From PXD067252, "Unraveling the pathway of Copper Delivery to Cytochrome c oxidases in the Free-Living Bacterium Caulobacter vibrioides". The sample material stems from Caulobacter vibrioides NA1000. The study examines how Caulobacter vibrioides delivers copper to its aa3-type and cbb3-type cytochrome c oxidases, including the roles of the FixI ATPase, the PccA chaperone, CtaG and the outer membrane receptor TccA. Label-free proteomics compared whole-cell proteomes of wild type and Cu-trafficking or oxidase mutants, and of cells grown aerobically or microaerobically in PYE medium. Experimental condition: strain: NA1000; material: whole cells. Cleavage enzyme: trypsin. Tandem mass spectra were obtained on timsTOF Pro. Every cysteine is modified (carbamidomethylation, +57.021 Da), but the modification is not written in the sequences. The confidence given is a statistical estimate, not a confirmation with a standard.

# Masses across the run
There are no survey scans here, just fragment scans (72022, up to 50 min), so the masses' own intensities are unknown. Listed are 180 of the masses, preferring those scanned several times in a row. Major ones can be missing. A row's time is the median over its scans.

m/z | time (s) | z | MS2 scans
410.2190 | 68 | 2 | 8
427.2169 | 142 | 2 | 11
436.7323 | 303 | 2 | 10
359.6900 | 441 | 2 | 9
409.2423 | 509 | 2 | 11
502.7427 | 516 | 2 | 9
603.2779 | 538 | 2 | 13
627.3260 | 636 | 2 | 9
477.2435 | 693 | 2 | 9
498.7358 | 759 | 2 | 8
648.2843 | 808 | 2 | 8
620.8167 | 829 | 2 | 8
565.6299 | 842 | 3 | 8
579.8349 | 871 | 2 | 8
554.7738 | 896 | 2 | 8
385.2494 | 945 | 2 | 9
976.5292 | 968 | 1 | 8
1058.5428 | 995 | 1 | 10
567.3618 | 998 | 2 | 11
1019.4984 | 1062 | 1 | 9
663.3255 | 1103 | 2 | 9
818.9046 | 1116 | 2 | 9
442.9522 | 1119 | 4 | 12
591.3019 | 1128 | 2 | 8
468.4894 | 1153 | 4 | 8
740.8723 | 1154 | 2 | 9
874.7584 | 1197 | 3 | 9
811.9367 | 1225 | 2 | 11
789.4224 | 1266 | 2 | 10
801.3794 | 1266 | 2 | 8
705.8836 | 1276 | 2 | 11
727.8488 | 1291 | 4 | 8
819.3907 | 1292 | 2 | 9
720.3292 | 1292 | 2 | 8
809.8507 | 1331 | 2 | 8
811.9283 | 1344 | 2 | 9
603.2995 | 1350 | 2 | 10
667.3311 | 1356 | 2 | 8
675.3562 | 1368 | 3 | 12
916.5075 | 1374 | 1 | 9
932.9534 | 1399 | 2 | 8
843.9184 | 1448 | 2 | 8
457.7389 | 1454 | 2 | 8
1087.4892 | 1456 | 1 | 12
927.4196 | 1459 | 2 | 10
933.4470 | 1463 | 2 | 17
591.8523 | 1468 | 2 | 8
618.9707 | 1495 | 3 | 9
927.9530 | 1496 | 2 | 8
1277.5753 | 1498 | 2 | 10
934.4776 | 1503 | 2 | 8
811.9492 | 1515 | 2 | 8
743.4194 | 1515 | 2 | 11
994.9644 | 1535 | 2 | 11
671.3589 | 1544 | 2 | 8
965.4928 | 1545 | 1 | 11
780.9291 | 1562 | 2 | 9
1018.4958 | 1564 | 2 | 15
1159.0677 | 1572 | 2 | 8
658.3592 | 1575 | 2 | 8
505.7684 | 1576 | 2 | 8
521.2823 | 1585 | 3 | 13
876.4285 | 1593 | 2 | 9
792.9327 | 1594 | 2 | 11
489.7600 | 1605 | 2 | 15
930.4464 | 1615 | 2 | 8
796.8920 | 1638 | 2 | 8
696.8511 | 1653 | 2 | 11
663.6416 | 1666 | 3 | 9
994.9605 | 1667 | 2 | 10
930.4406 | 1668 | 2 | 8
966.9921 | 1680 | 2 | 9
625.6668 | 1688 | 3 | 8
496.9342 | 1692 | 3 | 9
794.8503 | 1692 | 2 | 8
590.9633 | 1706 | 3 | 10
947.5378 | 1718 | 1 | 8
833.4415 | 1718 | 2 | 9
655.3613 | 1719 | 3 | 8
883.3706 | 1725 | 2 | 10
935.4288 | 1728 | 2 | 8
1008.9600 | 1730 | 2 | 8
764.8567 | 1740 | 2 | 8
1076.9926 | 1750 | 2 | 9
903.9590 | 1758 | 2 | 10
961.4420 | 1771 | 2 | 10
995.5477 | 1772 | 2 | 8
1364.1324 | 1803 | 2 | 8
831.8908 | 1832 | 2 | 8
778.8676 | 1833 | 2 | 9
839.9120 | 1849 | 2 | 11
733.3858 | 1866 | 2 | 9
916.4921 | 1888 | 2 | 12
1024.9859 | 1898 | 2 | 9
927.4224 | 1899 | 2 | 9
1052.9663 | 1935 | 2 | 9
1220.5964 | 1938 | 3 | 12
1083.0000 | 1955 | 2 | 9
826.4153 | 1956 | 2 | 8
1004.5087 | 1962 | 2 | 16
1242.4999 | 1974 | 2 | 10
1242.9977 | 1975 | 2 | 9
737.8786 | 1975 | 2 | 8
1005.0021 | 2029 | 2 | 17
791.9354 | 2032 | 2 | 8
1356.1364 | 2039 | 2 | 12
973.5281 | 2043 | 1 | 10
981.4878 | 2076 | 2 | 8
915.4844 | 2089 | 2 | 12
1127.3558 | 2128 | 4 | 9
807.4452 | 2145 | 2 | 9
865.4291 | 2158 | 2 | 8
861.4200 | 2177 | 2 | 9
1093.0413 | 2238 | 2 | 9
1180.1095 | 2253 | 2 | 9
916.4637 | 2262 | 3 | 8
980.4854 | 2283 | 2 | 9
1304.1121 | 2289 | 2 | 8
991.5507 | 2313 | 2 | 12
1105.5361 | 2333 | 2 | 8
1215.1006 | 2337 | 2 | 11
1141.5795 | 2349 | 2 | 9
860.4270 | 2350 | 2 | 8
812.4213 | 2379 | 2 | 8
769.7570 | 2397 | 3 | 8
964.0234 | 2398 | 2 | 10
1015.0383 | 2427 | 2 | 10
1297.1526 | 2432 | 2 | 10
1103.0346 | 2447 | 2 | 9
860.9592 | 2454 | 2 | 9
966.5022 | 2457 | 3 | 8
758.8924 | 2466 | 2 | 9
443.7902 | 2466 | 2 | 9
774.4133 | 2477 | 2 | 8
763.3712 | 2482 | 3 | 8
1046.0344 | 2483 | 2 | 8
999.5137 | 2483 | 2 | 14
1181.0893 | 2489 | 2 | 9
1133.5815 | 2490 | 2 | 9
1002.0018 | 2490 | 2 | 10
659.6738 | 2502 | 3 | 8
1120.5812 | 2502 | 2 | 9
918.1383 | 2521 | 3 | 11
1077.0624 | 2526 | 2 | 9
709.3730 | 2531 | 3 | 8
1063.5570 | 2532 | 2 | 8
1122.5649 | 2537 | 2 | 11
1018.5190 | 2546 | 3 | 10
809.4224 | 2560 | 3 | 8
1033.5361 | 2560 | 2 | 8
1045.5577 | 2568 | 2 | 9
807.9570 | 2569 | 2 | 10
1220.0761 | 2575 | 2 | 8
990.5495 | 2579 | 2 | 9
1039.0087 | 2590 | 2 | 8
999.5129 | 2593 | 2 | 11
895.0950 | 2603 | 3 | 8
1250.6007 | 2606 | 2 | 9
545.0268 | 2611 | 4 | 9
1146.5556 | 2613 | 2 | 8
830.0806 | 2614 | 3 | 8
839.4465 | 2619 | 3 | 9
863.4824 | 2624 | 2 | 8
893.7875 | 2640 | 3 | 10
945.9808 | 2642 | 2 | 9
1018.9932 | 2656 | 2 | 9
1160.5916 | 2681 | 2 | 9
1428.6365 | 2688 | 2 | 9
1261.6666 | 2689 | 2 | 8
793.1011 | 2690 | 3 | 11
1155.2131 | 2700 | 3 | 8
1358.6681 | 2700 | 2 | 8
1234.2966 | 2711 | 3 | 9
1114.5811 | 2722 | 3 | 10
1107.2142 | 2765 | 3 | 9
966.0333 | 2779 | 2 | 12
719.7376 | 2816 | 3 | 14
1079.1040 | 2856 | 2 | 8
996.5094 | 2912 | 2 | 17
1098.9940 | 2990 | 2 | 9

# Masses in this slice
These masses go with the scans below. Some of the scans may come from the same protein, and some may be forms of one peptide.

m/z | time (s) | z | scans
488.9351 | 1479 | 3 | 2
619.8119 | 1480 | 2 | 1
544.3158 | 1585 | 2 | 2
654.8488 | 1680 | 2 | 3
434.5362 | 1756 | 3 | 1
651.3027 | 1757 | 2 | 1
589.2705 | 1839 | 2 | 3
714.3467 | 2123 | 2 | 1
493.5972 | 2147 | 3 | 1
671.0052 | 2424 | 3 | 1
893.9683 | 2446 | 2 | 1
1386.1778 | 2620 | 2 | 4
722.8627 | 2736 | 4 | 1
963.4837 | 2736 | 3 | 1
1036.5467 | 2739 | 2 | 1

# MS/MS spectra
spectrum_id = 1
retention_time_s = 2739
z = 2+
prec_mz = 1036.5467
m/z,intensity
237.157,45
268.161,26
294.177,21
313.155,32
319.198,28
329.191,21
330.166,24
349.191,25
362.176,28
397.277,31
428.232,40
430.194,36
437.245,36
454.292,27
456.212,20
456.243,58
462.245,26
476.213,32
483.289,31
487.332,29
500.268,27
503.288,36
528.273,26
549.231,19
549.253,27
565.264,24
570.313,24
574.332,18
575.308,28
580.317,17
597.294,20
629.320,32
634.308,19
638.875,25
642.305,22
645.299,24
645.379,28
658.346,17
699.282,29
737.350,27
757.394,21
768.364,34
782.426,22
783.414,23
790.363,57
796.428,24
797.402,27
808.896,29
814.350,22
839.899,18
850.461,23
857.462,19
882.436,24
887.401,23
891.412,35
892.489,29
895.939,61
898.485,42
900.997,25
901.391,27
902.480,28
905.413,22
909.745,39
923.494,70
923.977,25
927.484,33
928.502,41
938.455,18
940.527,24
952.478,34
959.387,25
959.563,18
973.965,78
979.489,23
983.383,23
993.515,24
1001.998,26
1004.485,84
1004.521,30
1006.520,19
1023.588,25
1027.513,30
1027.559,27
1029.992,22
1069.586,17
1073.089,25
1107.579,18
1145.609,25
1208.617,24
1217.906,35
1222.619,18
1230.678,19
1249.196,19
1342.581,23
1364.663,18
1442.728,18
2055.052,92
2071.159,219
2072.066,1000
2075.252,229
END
Peak annotations: 790.36 is y7+, 891.41 is y8+, 456.24 is b4+, 2072.07 is p+
Leading candidate: LDLNSEGLLLLTNDGELSR
Conf.: 90%
Protein: Pseudouridine synthase (CCNA_00230, A0A0H3C6A3)

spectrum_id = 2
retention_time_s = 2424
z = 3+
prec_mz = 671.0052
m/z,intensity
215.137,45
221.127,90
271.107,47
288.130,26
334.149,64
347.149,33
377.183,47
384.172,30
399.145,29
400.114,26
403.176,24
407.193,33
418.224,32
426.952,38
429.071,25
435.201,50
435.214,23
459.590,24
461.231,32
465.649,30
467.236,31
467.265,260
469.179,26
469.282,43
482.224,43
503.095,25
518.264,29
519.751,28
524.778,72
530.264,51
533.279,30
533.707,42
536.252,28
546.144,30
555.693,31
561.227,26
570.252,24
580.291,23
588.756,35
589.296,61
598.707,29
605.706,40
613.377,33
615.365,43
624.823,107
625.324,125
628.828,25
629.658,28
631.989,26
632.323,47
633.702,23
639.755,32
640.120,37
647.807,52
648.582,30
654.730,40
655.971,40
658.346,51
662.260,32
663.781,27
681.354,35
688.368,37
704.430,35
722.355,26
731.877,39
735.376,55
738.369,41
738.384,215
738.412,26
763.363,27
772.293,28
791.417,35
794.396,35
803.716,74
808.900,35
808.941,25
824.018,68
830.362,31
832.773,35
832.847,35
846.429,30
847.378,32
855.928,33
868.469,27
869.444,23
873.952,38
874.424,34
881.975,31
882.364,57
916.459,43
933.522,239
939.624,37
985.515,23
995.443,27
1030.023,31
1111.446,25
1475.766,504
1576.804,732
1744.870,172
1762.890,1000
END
Peak annotations: 933.52 is y8+, 467.27 is y8++, 524.78 is y9++, 589.30 is y10++, 624.82 is y11++, 681.35 is y12++, 1475.77 is y13+, 738.38 is y13++, 1576.80 is y14+, 1762.89 is y15+, 435.20 is b3+, 536.25 is b4+, 763.36 is b6+, 580.29 is y10-H2O++, 1744.87 is y15-H2O+, 221.13 is a2+, 735.38 is a6+, 625.32 is y11++ 13C
Leading candidate: TFWTNLAEDYRPAALSR
Conf.: 99%
Protein: histidine kinase (CCNA_01777, A0A0H3C7D7)

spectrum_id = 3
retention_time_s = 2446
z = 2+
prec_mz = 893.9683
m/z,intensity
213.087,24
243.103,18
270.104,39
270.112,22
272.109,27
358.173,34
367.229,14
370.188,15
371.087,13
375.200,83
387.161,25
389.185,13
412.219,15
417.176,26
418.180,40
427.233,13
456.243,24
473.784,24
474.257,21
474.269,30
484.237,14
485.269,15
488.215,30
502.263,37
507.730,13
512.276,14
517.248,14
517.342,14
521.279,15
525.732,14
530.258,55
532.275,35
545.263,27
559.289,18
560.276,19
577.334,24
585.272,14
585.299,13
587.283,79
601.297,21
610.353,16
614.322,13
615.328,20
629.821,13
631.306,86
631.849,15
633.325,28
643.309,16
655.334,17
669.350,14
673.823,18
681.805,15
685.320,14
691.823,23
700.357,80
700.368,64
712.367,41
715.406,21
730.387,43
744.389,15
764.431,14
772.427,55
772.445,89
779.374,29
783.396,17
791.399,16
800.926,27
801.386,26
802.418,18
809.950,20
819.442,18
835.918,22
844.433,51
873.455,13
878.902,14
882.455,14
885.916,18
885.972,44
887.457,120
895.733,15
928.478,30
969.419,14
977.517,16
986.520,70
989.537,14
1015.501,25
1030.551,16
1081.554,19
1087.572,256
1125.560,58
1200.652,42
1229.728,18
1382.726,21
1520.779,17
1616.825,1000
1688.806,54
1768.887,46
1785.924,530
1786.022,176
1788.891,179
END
Peak annotations: 375.20 is y3+, 474.27 is y4+, 715.41 is y6+, 772.43 is y7+, 887.46 is y8+, 986.52 is y9+, 1087.57 is y10+, 1200.65 is y11+, 1616.83 is y15+, 844.43 is y16++, 587.28 is b6+, 700.37 is b7+, 1015.50 is b10+, 358.17 is y3-NH3+, 835.92 is y16-NH3++, 783.40 is b8-H2O+, 882.46 is b9-H2O+, 559.29 is a6+, 417.18 is int. PGDF, 530.26 is int. PGDFL, 631.31 is int. PGDFLT
Leading candidate: VAPGDFLTVDGQLVAER
Conf.: 99%
Protein: Pseudouridine synthase (CCNA_00230, A0A0H3C6A3)

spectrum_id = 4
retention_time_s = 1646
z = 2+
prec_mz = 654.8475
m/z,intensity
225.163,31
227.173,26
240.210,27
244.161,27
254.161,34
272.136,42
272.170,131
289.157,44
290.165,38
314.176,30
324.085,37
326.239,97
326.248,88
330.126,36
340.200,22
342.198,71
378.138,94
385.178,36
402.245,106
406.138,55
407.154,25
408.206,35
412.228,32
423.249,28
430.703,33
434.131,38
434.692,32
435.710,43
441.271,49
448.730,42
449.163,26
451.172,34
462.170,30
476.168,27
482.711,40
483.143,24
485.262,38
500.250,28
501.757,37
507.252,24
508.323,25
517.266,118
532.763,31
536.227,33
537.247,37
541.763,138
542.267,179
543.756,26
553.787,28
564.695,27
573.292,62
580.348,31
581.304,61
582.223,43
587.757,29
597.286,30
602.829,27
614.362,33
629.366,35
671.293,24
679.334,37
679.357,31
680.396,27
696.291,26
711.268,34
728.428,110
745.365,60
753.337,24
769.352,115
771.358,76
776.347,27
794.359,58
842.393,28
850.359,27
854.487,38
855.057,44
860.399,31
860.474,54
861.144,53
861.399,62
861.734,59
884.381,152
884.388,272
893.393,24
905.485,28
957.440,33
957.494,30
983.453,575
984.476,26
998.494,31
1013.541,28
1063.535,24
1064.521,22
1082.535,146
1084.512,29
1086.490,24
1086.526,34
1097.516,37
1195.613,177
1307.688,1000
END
Peak annotations: 289.16 is y2+, 402.25 is y3+, 517.27 is y4+, 769.35 is y6+, 385.18 is y6++, 884.39 is y7+, 983.45 is y8+, 1082.54 is y9+, 541.76 is y9++, 1195.61 is y10+, 227.17 is b2+, 326.25 is b3+, 272.14 is y2-NH3+, 500.25 is y4-NH3+, 1064.52 is y9-H2O+, 532.76 is y9-H2O++, 501.76 is b9-H2O++, 483.14 is int. DDHD, 542.27 is y9++ 13C
Leading candidate: ILVVDDHDINR
Conf.: 99%
Protein: histidine kinase (CCNA_01777, A0A0H3C7D7)

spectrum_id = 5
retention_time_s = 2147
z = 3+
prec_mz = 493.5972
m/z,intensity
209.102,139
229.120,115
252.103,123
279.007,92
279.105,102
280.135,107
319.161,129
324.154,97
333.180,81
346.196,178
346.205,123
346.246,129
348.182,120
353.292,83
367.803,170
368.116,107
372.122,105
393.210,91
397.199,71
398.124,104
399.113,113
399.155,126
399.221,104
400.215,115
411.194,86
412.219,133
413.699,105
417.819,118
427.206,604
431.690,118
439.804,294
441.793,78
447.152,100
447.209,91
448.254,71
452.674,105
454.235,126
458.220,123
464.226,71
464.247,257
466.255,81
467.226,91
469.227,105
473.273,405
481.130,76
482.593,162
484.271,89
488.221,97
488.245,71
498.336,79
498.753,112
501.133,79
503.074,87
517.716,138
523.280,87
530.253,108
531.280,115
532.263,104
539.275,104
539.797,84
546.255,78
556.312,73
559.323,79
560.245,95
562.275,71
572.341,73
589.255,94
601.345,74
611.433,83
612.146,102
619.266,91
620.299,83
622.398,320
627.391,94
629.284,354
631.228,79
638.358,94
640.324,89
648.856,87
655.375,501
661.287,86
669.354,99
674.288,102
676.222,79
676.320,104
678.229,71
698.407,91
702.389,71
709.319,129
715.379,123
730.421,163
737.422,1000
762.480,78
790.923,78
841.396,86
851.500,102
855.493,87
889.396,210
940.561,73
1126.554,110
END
Peak annotations: 346.25 is y3+, 622.40 is y5+, 737.42 is y6+, 209.10 is b2+, 280.14 is b3+, 427.21 is b4+, 629.28 is b6+
Leading candidate: AHAFMALDYLAKK
Conf.: 99%
Protein: N-acyl-L-amino acid amidohydrolase (CCNA_02540, A0A0H3C9C6)

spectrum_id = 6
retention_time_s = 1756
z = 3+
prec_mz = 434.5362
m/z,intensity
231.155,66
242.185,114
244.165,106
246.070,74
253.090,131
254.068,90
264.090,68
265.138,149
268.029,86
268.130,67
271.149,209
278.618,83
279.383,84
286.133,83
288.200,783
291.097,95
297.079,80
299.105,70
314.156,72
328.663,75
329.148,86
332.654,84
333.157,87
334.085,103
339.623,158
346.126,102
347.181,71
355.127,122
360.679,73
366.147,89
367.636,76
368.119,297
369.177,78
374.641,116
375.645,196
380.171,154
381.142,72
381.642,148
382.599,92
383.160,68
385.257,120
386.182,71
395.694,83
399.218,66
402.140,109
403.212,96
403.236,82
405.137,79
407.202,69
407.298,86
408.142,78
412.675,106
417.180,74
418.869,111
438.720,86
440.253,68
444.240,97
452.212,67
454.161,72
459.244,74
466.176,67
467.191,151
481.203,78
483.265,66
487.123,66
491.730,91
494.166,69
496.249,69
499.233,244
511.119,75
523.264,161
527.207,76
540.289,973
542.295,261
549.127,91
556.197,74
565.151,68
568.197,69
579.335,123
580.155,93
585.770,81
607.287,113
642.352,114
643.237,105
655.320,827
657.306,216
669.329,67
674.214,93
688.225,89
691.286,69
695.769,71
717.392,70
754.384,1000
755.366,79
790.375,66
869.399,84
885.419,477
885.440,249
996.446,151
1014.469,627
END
Peak annotations: 288.20 is y2+, 403.24 is y3+, 540.29 is y4+, 655.32 is y5+, 754.38 is y6+, 885.42 is y7+, 1014.47 is y8+, 417.18 is b4+, 523.26 is y4-NH3+, 369.18 is y6-NH3++, 996.45 is y8-H2O+, 499.23 is y8-NH3++, 368.12 is int. DHD, 467.19 is int. VDHD, 481.20 is int. DHDL
Leading candidate: MGVEMVDHDLR
Conf.: 99%
Protein: histidine kinase (CCNA_01777, A0A0H3C7D7)

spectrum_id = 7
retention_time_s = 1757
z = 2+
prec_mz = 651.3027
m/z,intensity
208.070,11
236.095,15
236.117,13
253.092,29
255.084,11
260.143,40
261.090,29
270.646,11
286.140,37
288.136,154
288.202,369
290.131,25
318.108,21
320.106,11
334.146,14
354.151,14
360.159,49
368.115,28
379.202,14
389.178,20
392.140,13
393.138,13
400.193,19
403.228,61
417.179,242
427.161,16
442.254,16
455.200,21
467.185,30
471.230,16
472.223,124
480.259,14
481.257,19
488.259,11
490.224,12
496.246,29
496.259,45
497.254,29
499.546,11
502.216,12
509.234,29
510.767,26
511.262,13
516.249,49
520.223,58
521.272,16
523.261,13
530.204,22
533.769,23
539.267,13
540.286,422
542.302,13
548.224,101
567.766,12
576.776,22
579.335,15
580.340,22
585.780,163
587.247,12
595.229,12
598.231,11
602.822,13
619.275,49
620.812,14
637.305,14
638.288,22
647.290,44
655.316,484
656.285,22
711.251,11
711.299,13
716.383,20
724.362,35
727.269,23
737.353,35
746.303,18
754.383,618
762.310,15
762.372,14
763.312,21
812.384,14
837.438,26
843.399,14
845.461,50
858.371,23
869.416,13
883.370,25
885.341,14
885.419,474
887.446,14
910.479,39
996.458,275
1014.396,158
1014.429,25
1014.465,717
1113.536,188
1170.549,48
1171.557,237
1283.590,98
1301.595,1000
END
The same neutral mass as scan 6, at another charge and at about the same time. Shared peaks include scan 6's b4+, y2+, y3+, y4+, y5+, y6+, y7+ and y8+.
Peak annotations: 288.20 is y2+, 403.23 is y3+, 540.29 is y4+, 655.32 is y5+, 754.38 is y6+, 885.42 is y7+, 1014.47 is y8+, 1113.54 is y9+, 1170.55 is y10+, 585.78 is y10++, 288.14 is b3+, 417.18 is b4+, 548.22 is b5+, 647.29 is b6+, 762.31 is b7+, 1014.40 is b9+, 523.26 is y4-NH3+, 637.31 is y5-H2O+, 638.29 is y5-NH3+, 737.35 is y6-NH3+, 996.46 is y8-H2O+, 576.78 is y10-H2O++, 530.20 is b5-H2O+, 260.14 is a3+, 520.22 is a5+, 1301.60 is p+, 253.09 is int. DH, 261.09 is int. EM, 286.14 is int. GVE, 360.16 is int. VEM, 467.19 is int. VDHD
Leading candidate: MGVEMVDHDLR
Conf.: 99%
Protein: histidine kinase (CCNA_01777, A0A0H3C7D7)

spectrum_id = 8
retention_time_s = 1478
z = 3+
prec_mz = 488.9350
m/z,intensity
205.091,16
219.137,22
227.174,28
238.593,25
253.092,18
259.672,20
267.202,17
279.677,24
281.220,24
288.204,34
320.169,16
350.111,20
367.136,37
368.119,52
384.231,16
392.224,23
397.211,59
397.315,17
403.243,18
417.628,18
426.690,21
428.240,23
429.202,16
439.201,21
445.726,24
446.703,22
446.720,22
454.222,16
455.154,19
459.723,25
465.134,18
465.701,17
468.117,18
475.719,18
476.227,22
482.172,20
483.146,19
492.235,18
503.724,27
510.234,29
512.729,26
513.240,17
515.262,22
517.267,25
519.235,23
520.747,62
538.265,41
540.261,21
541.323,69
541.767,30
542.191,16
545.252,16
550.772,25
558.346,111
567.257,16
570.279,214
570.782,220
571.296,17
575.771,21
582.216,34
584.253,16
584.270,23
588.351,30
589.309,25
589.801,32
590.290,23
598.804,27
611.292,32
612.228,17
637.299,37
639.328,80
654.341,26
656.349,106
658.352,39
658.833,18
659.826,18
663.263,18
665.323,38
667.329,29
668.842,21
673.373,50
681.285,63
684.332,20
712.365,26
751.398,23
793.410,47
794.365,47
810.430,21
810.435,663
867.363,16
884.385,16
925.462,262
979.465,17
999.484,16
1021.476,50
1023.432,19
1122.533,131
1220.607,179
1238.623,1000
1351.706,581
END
Compared with scan 4, the neutral mass is about 156.10 Da heavier. Recurring here: that scan's b2+. Moved by the same mass: scan 4's y3+ to 558.35 (y4+ here), y4+ to 673.37 (y5+ here), y6+ to 925.46 (y7+ here), y9+ to 1238.62 (y10+ here), y10+ to 1351.71 (y11+ here).
Peak annotations: 558.35 is y4+, 279.68 is y4++, 673.37 is y5+, 810.44 is y6+, 925.46 is y7+, 520.75 is y8++, 570.28 is y9++, 1238.62 is y10+, 1351.71 is y11+, 227.17 is b2+, 428.24 is y3-NH3+, 541.32 is y4-NH3+, 656.35 is y5-NH3+, 793.41 is y6-NH3+, 1122.53 is y9-NH3+, 1220.61 is y10-H2O+, 253.09 is int. DH, 368.12 is int. DDH, 483.15 is int. DDHD, 570.78 is y9++ 13C
Leading candidate: ILVVDDHDINRR
Conf.: 99%
Protein: histidine kinase (CCNA_01777, A0A0H3C7D7)

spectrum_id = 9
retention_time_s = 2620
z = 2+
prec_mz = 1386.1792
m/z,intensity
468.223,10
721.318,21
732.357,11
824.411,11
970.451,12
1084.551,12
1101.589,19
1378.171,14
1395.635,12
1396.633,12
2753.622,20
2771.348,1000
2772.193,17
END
Peak annotations: 1395.64 is y15+, 1101.59 is b10+, 824.41 is b8-NH3+, 1084.55 is b10-NH3+, 2771.35 is p+, 1396.63 is y15+ 13C
Leading candidate: QDIQGTVVFIFQPAEEGPPAGEEGGAK
Conf.: 60%
Protein: N-acyl-L-amino acid amidohydrolase (CCNA_02540, A0A0H3C9C6), if the peptide is right

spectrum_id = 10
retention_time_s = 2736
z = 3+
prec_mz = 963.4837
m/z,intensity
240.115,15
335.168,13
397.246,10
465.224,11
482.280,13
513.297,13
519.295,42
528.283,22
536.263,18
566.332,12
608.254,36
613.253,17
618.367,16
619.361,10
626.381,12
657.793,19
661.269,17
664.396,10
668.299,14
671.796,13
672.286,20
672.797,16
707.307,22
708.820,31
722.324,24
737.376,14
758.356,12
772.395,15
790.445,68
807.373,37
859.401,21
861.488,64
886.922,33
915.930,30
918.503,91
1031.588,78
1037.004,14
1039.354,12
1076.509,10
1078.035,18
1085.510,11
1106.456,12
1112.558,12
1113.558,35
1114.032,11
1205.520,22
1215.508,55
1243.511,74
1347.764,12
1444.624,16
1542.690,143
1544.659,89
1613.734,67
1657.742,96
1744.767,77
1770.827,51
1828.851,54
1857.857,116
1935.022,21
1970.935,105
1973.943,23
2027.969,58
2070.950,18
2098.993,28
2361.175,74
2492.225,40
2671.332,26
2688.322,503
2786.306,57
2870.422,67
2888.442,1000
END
Peak annotations: 335.17 is y3+, 519.30 is y5+, 618.37 is y6+, 790.45 is y8+, 861.49 is y9+, 918.50 is y10+, 1031.59 is y11+, 1112.56 is y22++, 2361.18 is y23+, 2492.23 is y24+, 2688.32 is y26+, 397.25 is b4+, 528.28 is b5+, 1205.52 is b11+, 722.32 is b13++, 1542.69 is b14+, 1613.73 is b15+, 807.37 is b15++, 1744.77 is b16+, 1857.86 is b17+, 1970.94 is b18+, 2027.97 is b19+, 2098.99 is b20+, 1085.51 is b21++, 2671.33 is y26-NH3+, 1076.51 is b21-H2O++, 2888.44 is p+, 465.22 is int. PVMH, 536.26 is int. PVMHA
Leading candidate: TVPVMHACGHDTHVAMLLGAATVLAGMK
Conf.: 99%
Protein: N-acyl-L-amino acid amidohydrolase (CCNA_02540, A0A0H3C9C6)

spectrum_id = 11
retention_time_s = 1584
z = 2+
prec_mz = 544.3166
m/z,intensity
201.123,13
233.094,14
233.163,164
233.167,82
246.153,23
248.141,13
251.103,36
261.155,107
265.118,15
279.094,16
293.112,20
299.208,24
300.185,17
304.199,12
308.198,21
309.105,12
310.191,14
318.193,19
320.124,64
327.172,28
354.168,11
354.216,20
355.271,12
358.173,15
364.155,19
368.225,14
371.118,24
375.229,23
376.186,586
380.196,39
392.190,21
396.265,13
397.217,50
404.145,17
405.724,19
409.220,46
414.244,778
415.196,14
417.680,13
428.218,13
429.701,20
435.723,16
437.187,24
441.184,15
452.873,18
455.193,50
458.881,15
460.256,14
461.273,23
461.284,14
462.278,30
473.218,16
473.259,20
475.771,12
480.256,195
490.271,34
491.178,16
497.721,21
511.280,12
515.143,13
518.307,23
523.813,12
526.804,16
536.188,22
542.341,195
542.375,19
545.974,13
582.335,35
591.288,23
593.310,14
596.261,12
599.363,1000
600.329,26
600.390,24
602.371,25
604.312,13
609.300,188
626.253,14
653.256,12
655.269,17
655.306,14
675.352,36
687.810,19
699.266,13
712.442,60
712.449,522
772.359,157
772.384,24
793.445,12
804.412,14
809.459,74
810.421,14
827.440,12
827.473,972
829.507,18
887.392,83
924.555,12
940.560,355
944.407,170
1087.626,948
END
Peak annotations: 246.15 is y2+, 414.24 is y4+, 542.34 is y5+, 599.36 is y6+, 300.19 is y6++, 712.45 is y7+, 827.47 is y8+, 940.56 is y9+, 261.16 is b2+, 376.19 is b3+, 397.22 is y4-NH3+, 582.34 is y6-NH3+, 809.46 is y8-H2O+, 405.72 is y8-NH3++, 358.17 is b3-H2O+, 233.16 is a2+, 1087.63 is p+, 299.21 is int. IGK, 354.22 is int. GKPA
Leading candidate: FIDIGKPAAR
Conf.: 99%
Protein: Pseudouridine synthase (CCNA_00230, A0A0H3C6A3)

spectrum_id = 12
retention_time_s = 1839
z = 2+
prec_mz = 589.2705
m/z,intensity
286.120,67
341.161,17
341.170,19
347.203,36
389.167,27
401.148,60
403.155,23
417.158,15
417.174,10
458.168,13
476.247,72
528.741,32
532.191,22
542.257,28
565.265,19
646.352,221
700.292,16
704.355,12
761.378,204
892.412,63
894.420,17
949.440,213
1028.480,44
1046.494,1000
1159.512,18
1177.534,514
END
Peak annotations: 347.20 is y3+, 476.25 is y4+, 646.35 is y6+, 761.38 is y7+, 892.41 is y8+, 949.44 is y9+, 1046.49 is y10+, 286.12 is b3+, 417.16 is b4+, 532.19 is b5+, 1028.48 is y10-H2O+, 389.17 is a4+, 1177.53 is p+, 401.15 is int. PGMD, 458.17 is int. PGMDG
Leading candidate: MPGMDGLEATR
Conf.: 99%
Protein: histidine kinase (CCNA_01777, A0A0H3C7D7)

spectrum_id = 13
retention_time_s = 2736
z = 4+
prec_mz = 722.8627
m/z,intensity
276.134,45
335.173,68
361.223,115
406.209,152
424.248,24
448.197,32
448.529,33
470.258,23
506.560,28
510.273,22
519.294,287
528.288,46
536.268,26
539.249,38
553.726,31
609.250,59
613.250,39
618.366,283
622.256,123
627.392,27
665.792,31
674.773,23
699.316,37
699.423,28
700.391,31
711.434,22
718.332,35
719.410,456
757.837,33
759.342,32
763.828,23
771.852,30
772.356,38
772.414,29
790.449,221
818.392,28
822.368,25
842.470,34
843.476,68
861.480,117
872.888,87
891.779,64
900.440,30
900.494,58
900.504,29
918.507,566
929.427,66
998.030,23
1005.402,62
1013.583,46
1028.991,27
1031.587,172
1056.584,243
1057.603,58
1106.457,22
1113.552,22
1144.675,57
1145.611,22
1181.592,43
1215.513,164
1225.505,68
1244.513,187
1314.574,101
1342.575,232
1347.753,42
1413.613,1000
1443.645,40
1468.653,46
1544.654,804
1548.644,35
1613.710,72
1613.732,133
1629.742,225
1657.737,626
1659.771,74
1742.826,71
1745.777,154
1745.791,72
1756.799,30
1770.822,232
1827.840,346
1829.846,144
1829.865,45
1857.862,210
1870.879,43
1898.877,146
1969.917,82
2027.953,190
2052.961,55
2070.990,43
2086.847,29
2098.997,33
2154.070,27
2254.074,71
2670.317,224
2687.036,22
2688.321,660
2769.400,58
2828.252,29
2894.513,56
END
Same neutral mass as scan 10, at another charge and at about the same time. Shared peaks include that scan's y3+, y5+, y6+, y8+, y9+, y10+, y11+ and y26+.
Peak annotations: 335.17 is y3+, 406.21 is y4+, 519.29 is y5+, 618.37 is y6+, 719.41 is y7+, 790.45 is y8+, 861.48 is y9+, 918.51 is y10+, 1031.59 is y11+, 1144.68 is y12+, 842.47 is y17++, 2688.32 is y26+, 528.29 is b5+, 1443.65 is b13+, 771.85 is b14++, 1613.73 is b15+, 872.89 is b16++, 1857.86 is b17+, 929.43 is b17++, 2027.95 is b19+, 2099.00 is b20+, 843.48 is y9-H2O+, 900.49 is y10-H2O+, 1013.58 is y11-H2O+, 2670.32 is y26-H2O+, 2769.40 is y27-H2O+, 510.27 is b5-H2O+, 1829.87 is a17+, 2070.99 is a20+, 536.27 is int. PVMHA, 772.36 is b14++ 13C
Leading candidate: TVPVMHACGHDTHVAMLLGAATVLAGMK
Conf.: 99%
Protein: N-acyl-L-amino acid amidohydrolase (CCNA_02540, A0A0H3C9C6)

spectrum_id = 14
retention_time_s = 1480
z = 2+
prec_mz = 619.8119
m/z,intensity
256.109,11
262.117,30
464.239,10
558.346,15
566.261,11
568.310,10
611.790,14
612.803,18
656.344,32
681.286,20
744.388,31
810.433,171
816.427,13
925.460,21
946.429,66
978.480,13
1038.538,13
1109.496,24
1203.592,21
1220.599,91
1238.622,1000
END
Relative to scan 8, this peptide measures about 226.17 Da lighter. The peaks in common include scan 8's y4+, y6+ and y7+.
Peak annotations: 558.35 is y4+, 810.43 is y6+, 925.46 is y7+, 566.26 is b5+, 681.29 is b6+, 656.34 is y5-NH3+, 1238.62 is p+
Leading candidate: VVDDHDINRR
Conf.: 90%
Protein: histidine kinase (CCNA_01777, A0A0H3C7D7)

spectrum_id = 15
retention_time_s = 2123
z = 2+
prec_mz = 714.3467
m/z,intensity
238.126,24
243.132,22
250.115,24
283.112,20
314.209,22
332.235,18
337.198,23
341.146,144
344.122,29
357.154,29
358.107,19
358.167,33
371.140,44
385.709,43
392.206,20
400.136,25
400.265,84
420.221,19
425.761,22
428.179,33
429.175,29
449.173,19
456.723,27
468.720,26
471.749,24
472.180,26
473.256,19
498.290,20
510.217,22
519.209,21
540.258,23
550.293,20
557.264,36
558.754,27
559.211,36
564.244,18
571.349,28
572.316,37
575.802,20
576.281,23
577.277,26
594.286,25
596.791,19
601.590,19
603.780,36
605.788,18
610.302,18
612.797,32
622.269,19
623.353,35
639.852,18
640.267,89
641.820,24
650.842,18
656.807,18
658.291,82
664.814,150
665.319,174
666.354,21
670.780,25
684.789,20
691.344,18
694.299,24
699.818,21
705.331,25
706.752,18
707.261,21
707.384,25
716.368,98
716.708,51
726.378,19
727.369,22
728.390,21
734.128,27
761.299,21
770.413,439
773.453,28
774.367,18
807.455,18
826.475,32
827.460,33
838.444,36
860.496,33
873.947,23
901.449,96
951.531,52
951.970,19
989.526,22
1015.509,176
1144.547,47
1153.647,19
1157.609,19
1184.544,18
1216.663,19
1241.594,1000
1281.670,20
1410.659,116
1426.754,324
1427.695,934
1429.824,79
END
Peak annotations: 400.27 is y3+, 572.32 is y5+, 770.41 is y7+, 385.71 is y7++, 901.45 is y8+, 1015.51 is y9+, 1144.55 is y10+, 1241.59 is y11+, 664.81 is y12++, 658.29 is b6+, 1184.54 is b11+, 612.80 is y11-NH3++, 510.22 is b5-NH3+, 640.27 is b6-H2O+, 1427.70 is p+, 341.15 is int. PEN, 428.18 is int. SPEN, 665.32 is y12++ 13C
Leading candidate: VSPENMPTGDRPK
Conf.: 99%
Protein: Pseudouridine synthase (CCNA_00230, A0A0H3C6A3)

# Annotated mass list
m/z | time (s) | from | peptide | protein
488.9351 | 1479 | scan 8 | ILVVDDHDINRR | histidine kinase (A0A0H3C7D7)
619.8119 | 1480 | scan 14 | VVDDHDINRR | histidine kinase (A0A0H3C7D7)
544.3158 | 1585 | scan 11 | FIDIGKPAAR | Pseudouridine synthase (A0A0H3C6A3)
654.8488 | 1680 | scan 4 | ILVVDDHDINR | histidine kinase (A0A0H3C7D7)
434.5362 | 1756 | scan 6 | MGVEMVDHDLR | histidine kinase (A0A0H3C7D7)
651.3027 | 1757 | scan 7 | MGVEMVDHDLR | histidine kinase (A0A0H3C7D7)
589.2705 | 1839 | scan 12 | MPGMDGLEATR | histidine kinase (A0A0H3C7D7)
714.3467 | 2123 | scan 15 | VSPENMPTGDRPK | Pseudouridine synthase (A0A0H3C6A3)
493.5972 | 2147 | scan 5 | AHAFMALDYLAKK | N-acyl-L-amino acid amidohydrolase (A0A0H3C9C6)
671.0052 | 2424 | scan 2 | TFWTNLAEDYRPAALSR | histidine kinase (A0A0H3C7D7)
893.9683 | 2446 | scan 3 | VAPGDFLTVDGQLVAER | Pseudouridine synthase (A0A0H3C6A3)
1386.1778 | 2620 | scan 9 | QDIQGTVVFIFQPAEEGPPAGEEGGAK (uncertain) | N-acyl-L-amino acid amidohydrolase (A0A0H3C9C6), if the peptide is right
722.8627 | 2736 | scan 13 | TVPVMHACGHDTHVAMLLGAATVLAGMK | N-acyl-L-amino acid amidohydrolase (A0A0H3C9C6)
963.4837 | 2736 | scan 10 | TVPVMHACGHDTHVAMLLGAATVLAGMK | N-acyl-L-amino acid amidohydrolase (A0A0H3C9C6)
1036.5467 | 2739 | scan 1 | LDLNSEGLLLLTNDGELSR | Pseudouridine synthase (A0A0H3C6A3)

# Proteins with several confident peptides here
- Scans 1, 3, 11 and 15: 4 peptides of Pseudouridine synthase (CCNA_00230, A0A0H3C6A3). These scans cover residues 66-82, 126-144, 266-278 and 364-373 of its 412 residues.
- Scans 2, 4, 6, 7, 8, 12 and 14: 6 peptides of histidine kinase (CCNA_01777, A0A0H3C7D7). These scans cover residues 7-23, 262-272, 447-458 and 498-508 of its 560 residues.
- Scans 5, 10 and 13: 2 peptides of N-acyl-L-amino acid amidohydrolase (CCNA_02540, A0A0H3C9C6). These scans cover residues 128-155 and 420-432 of its 432 residues. Scan 9 may belong here too.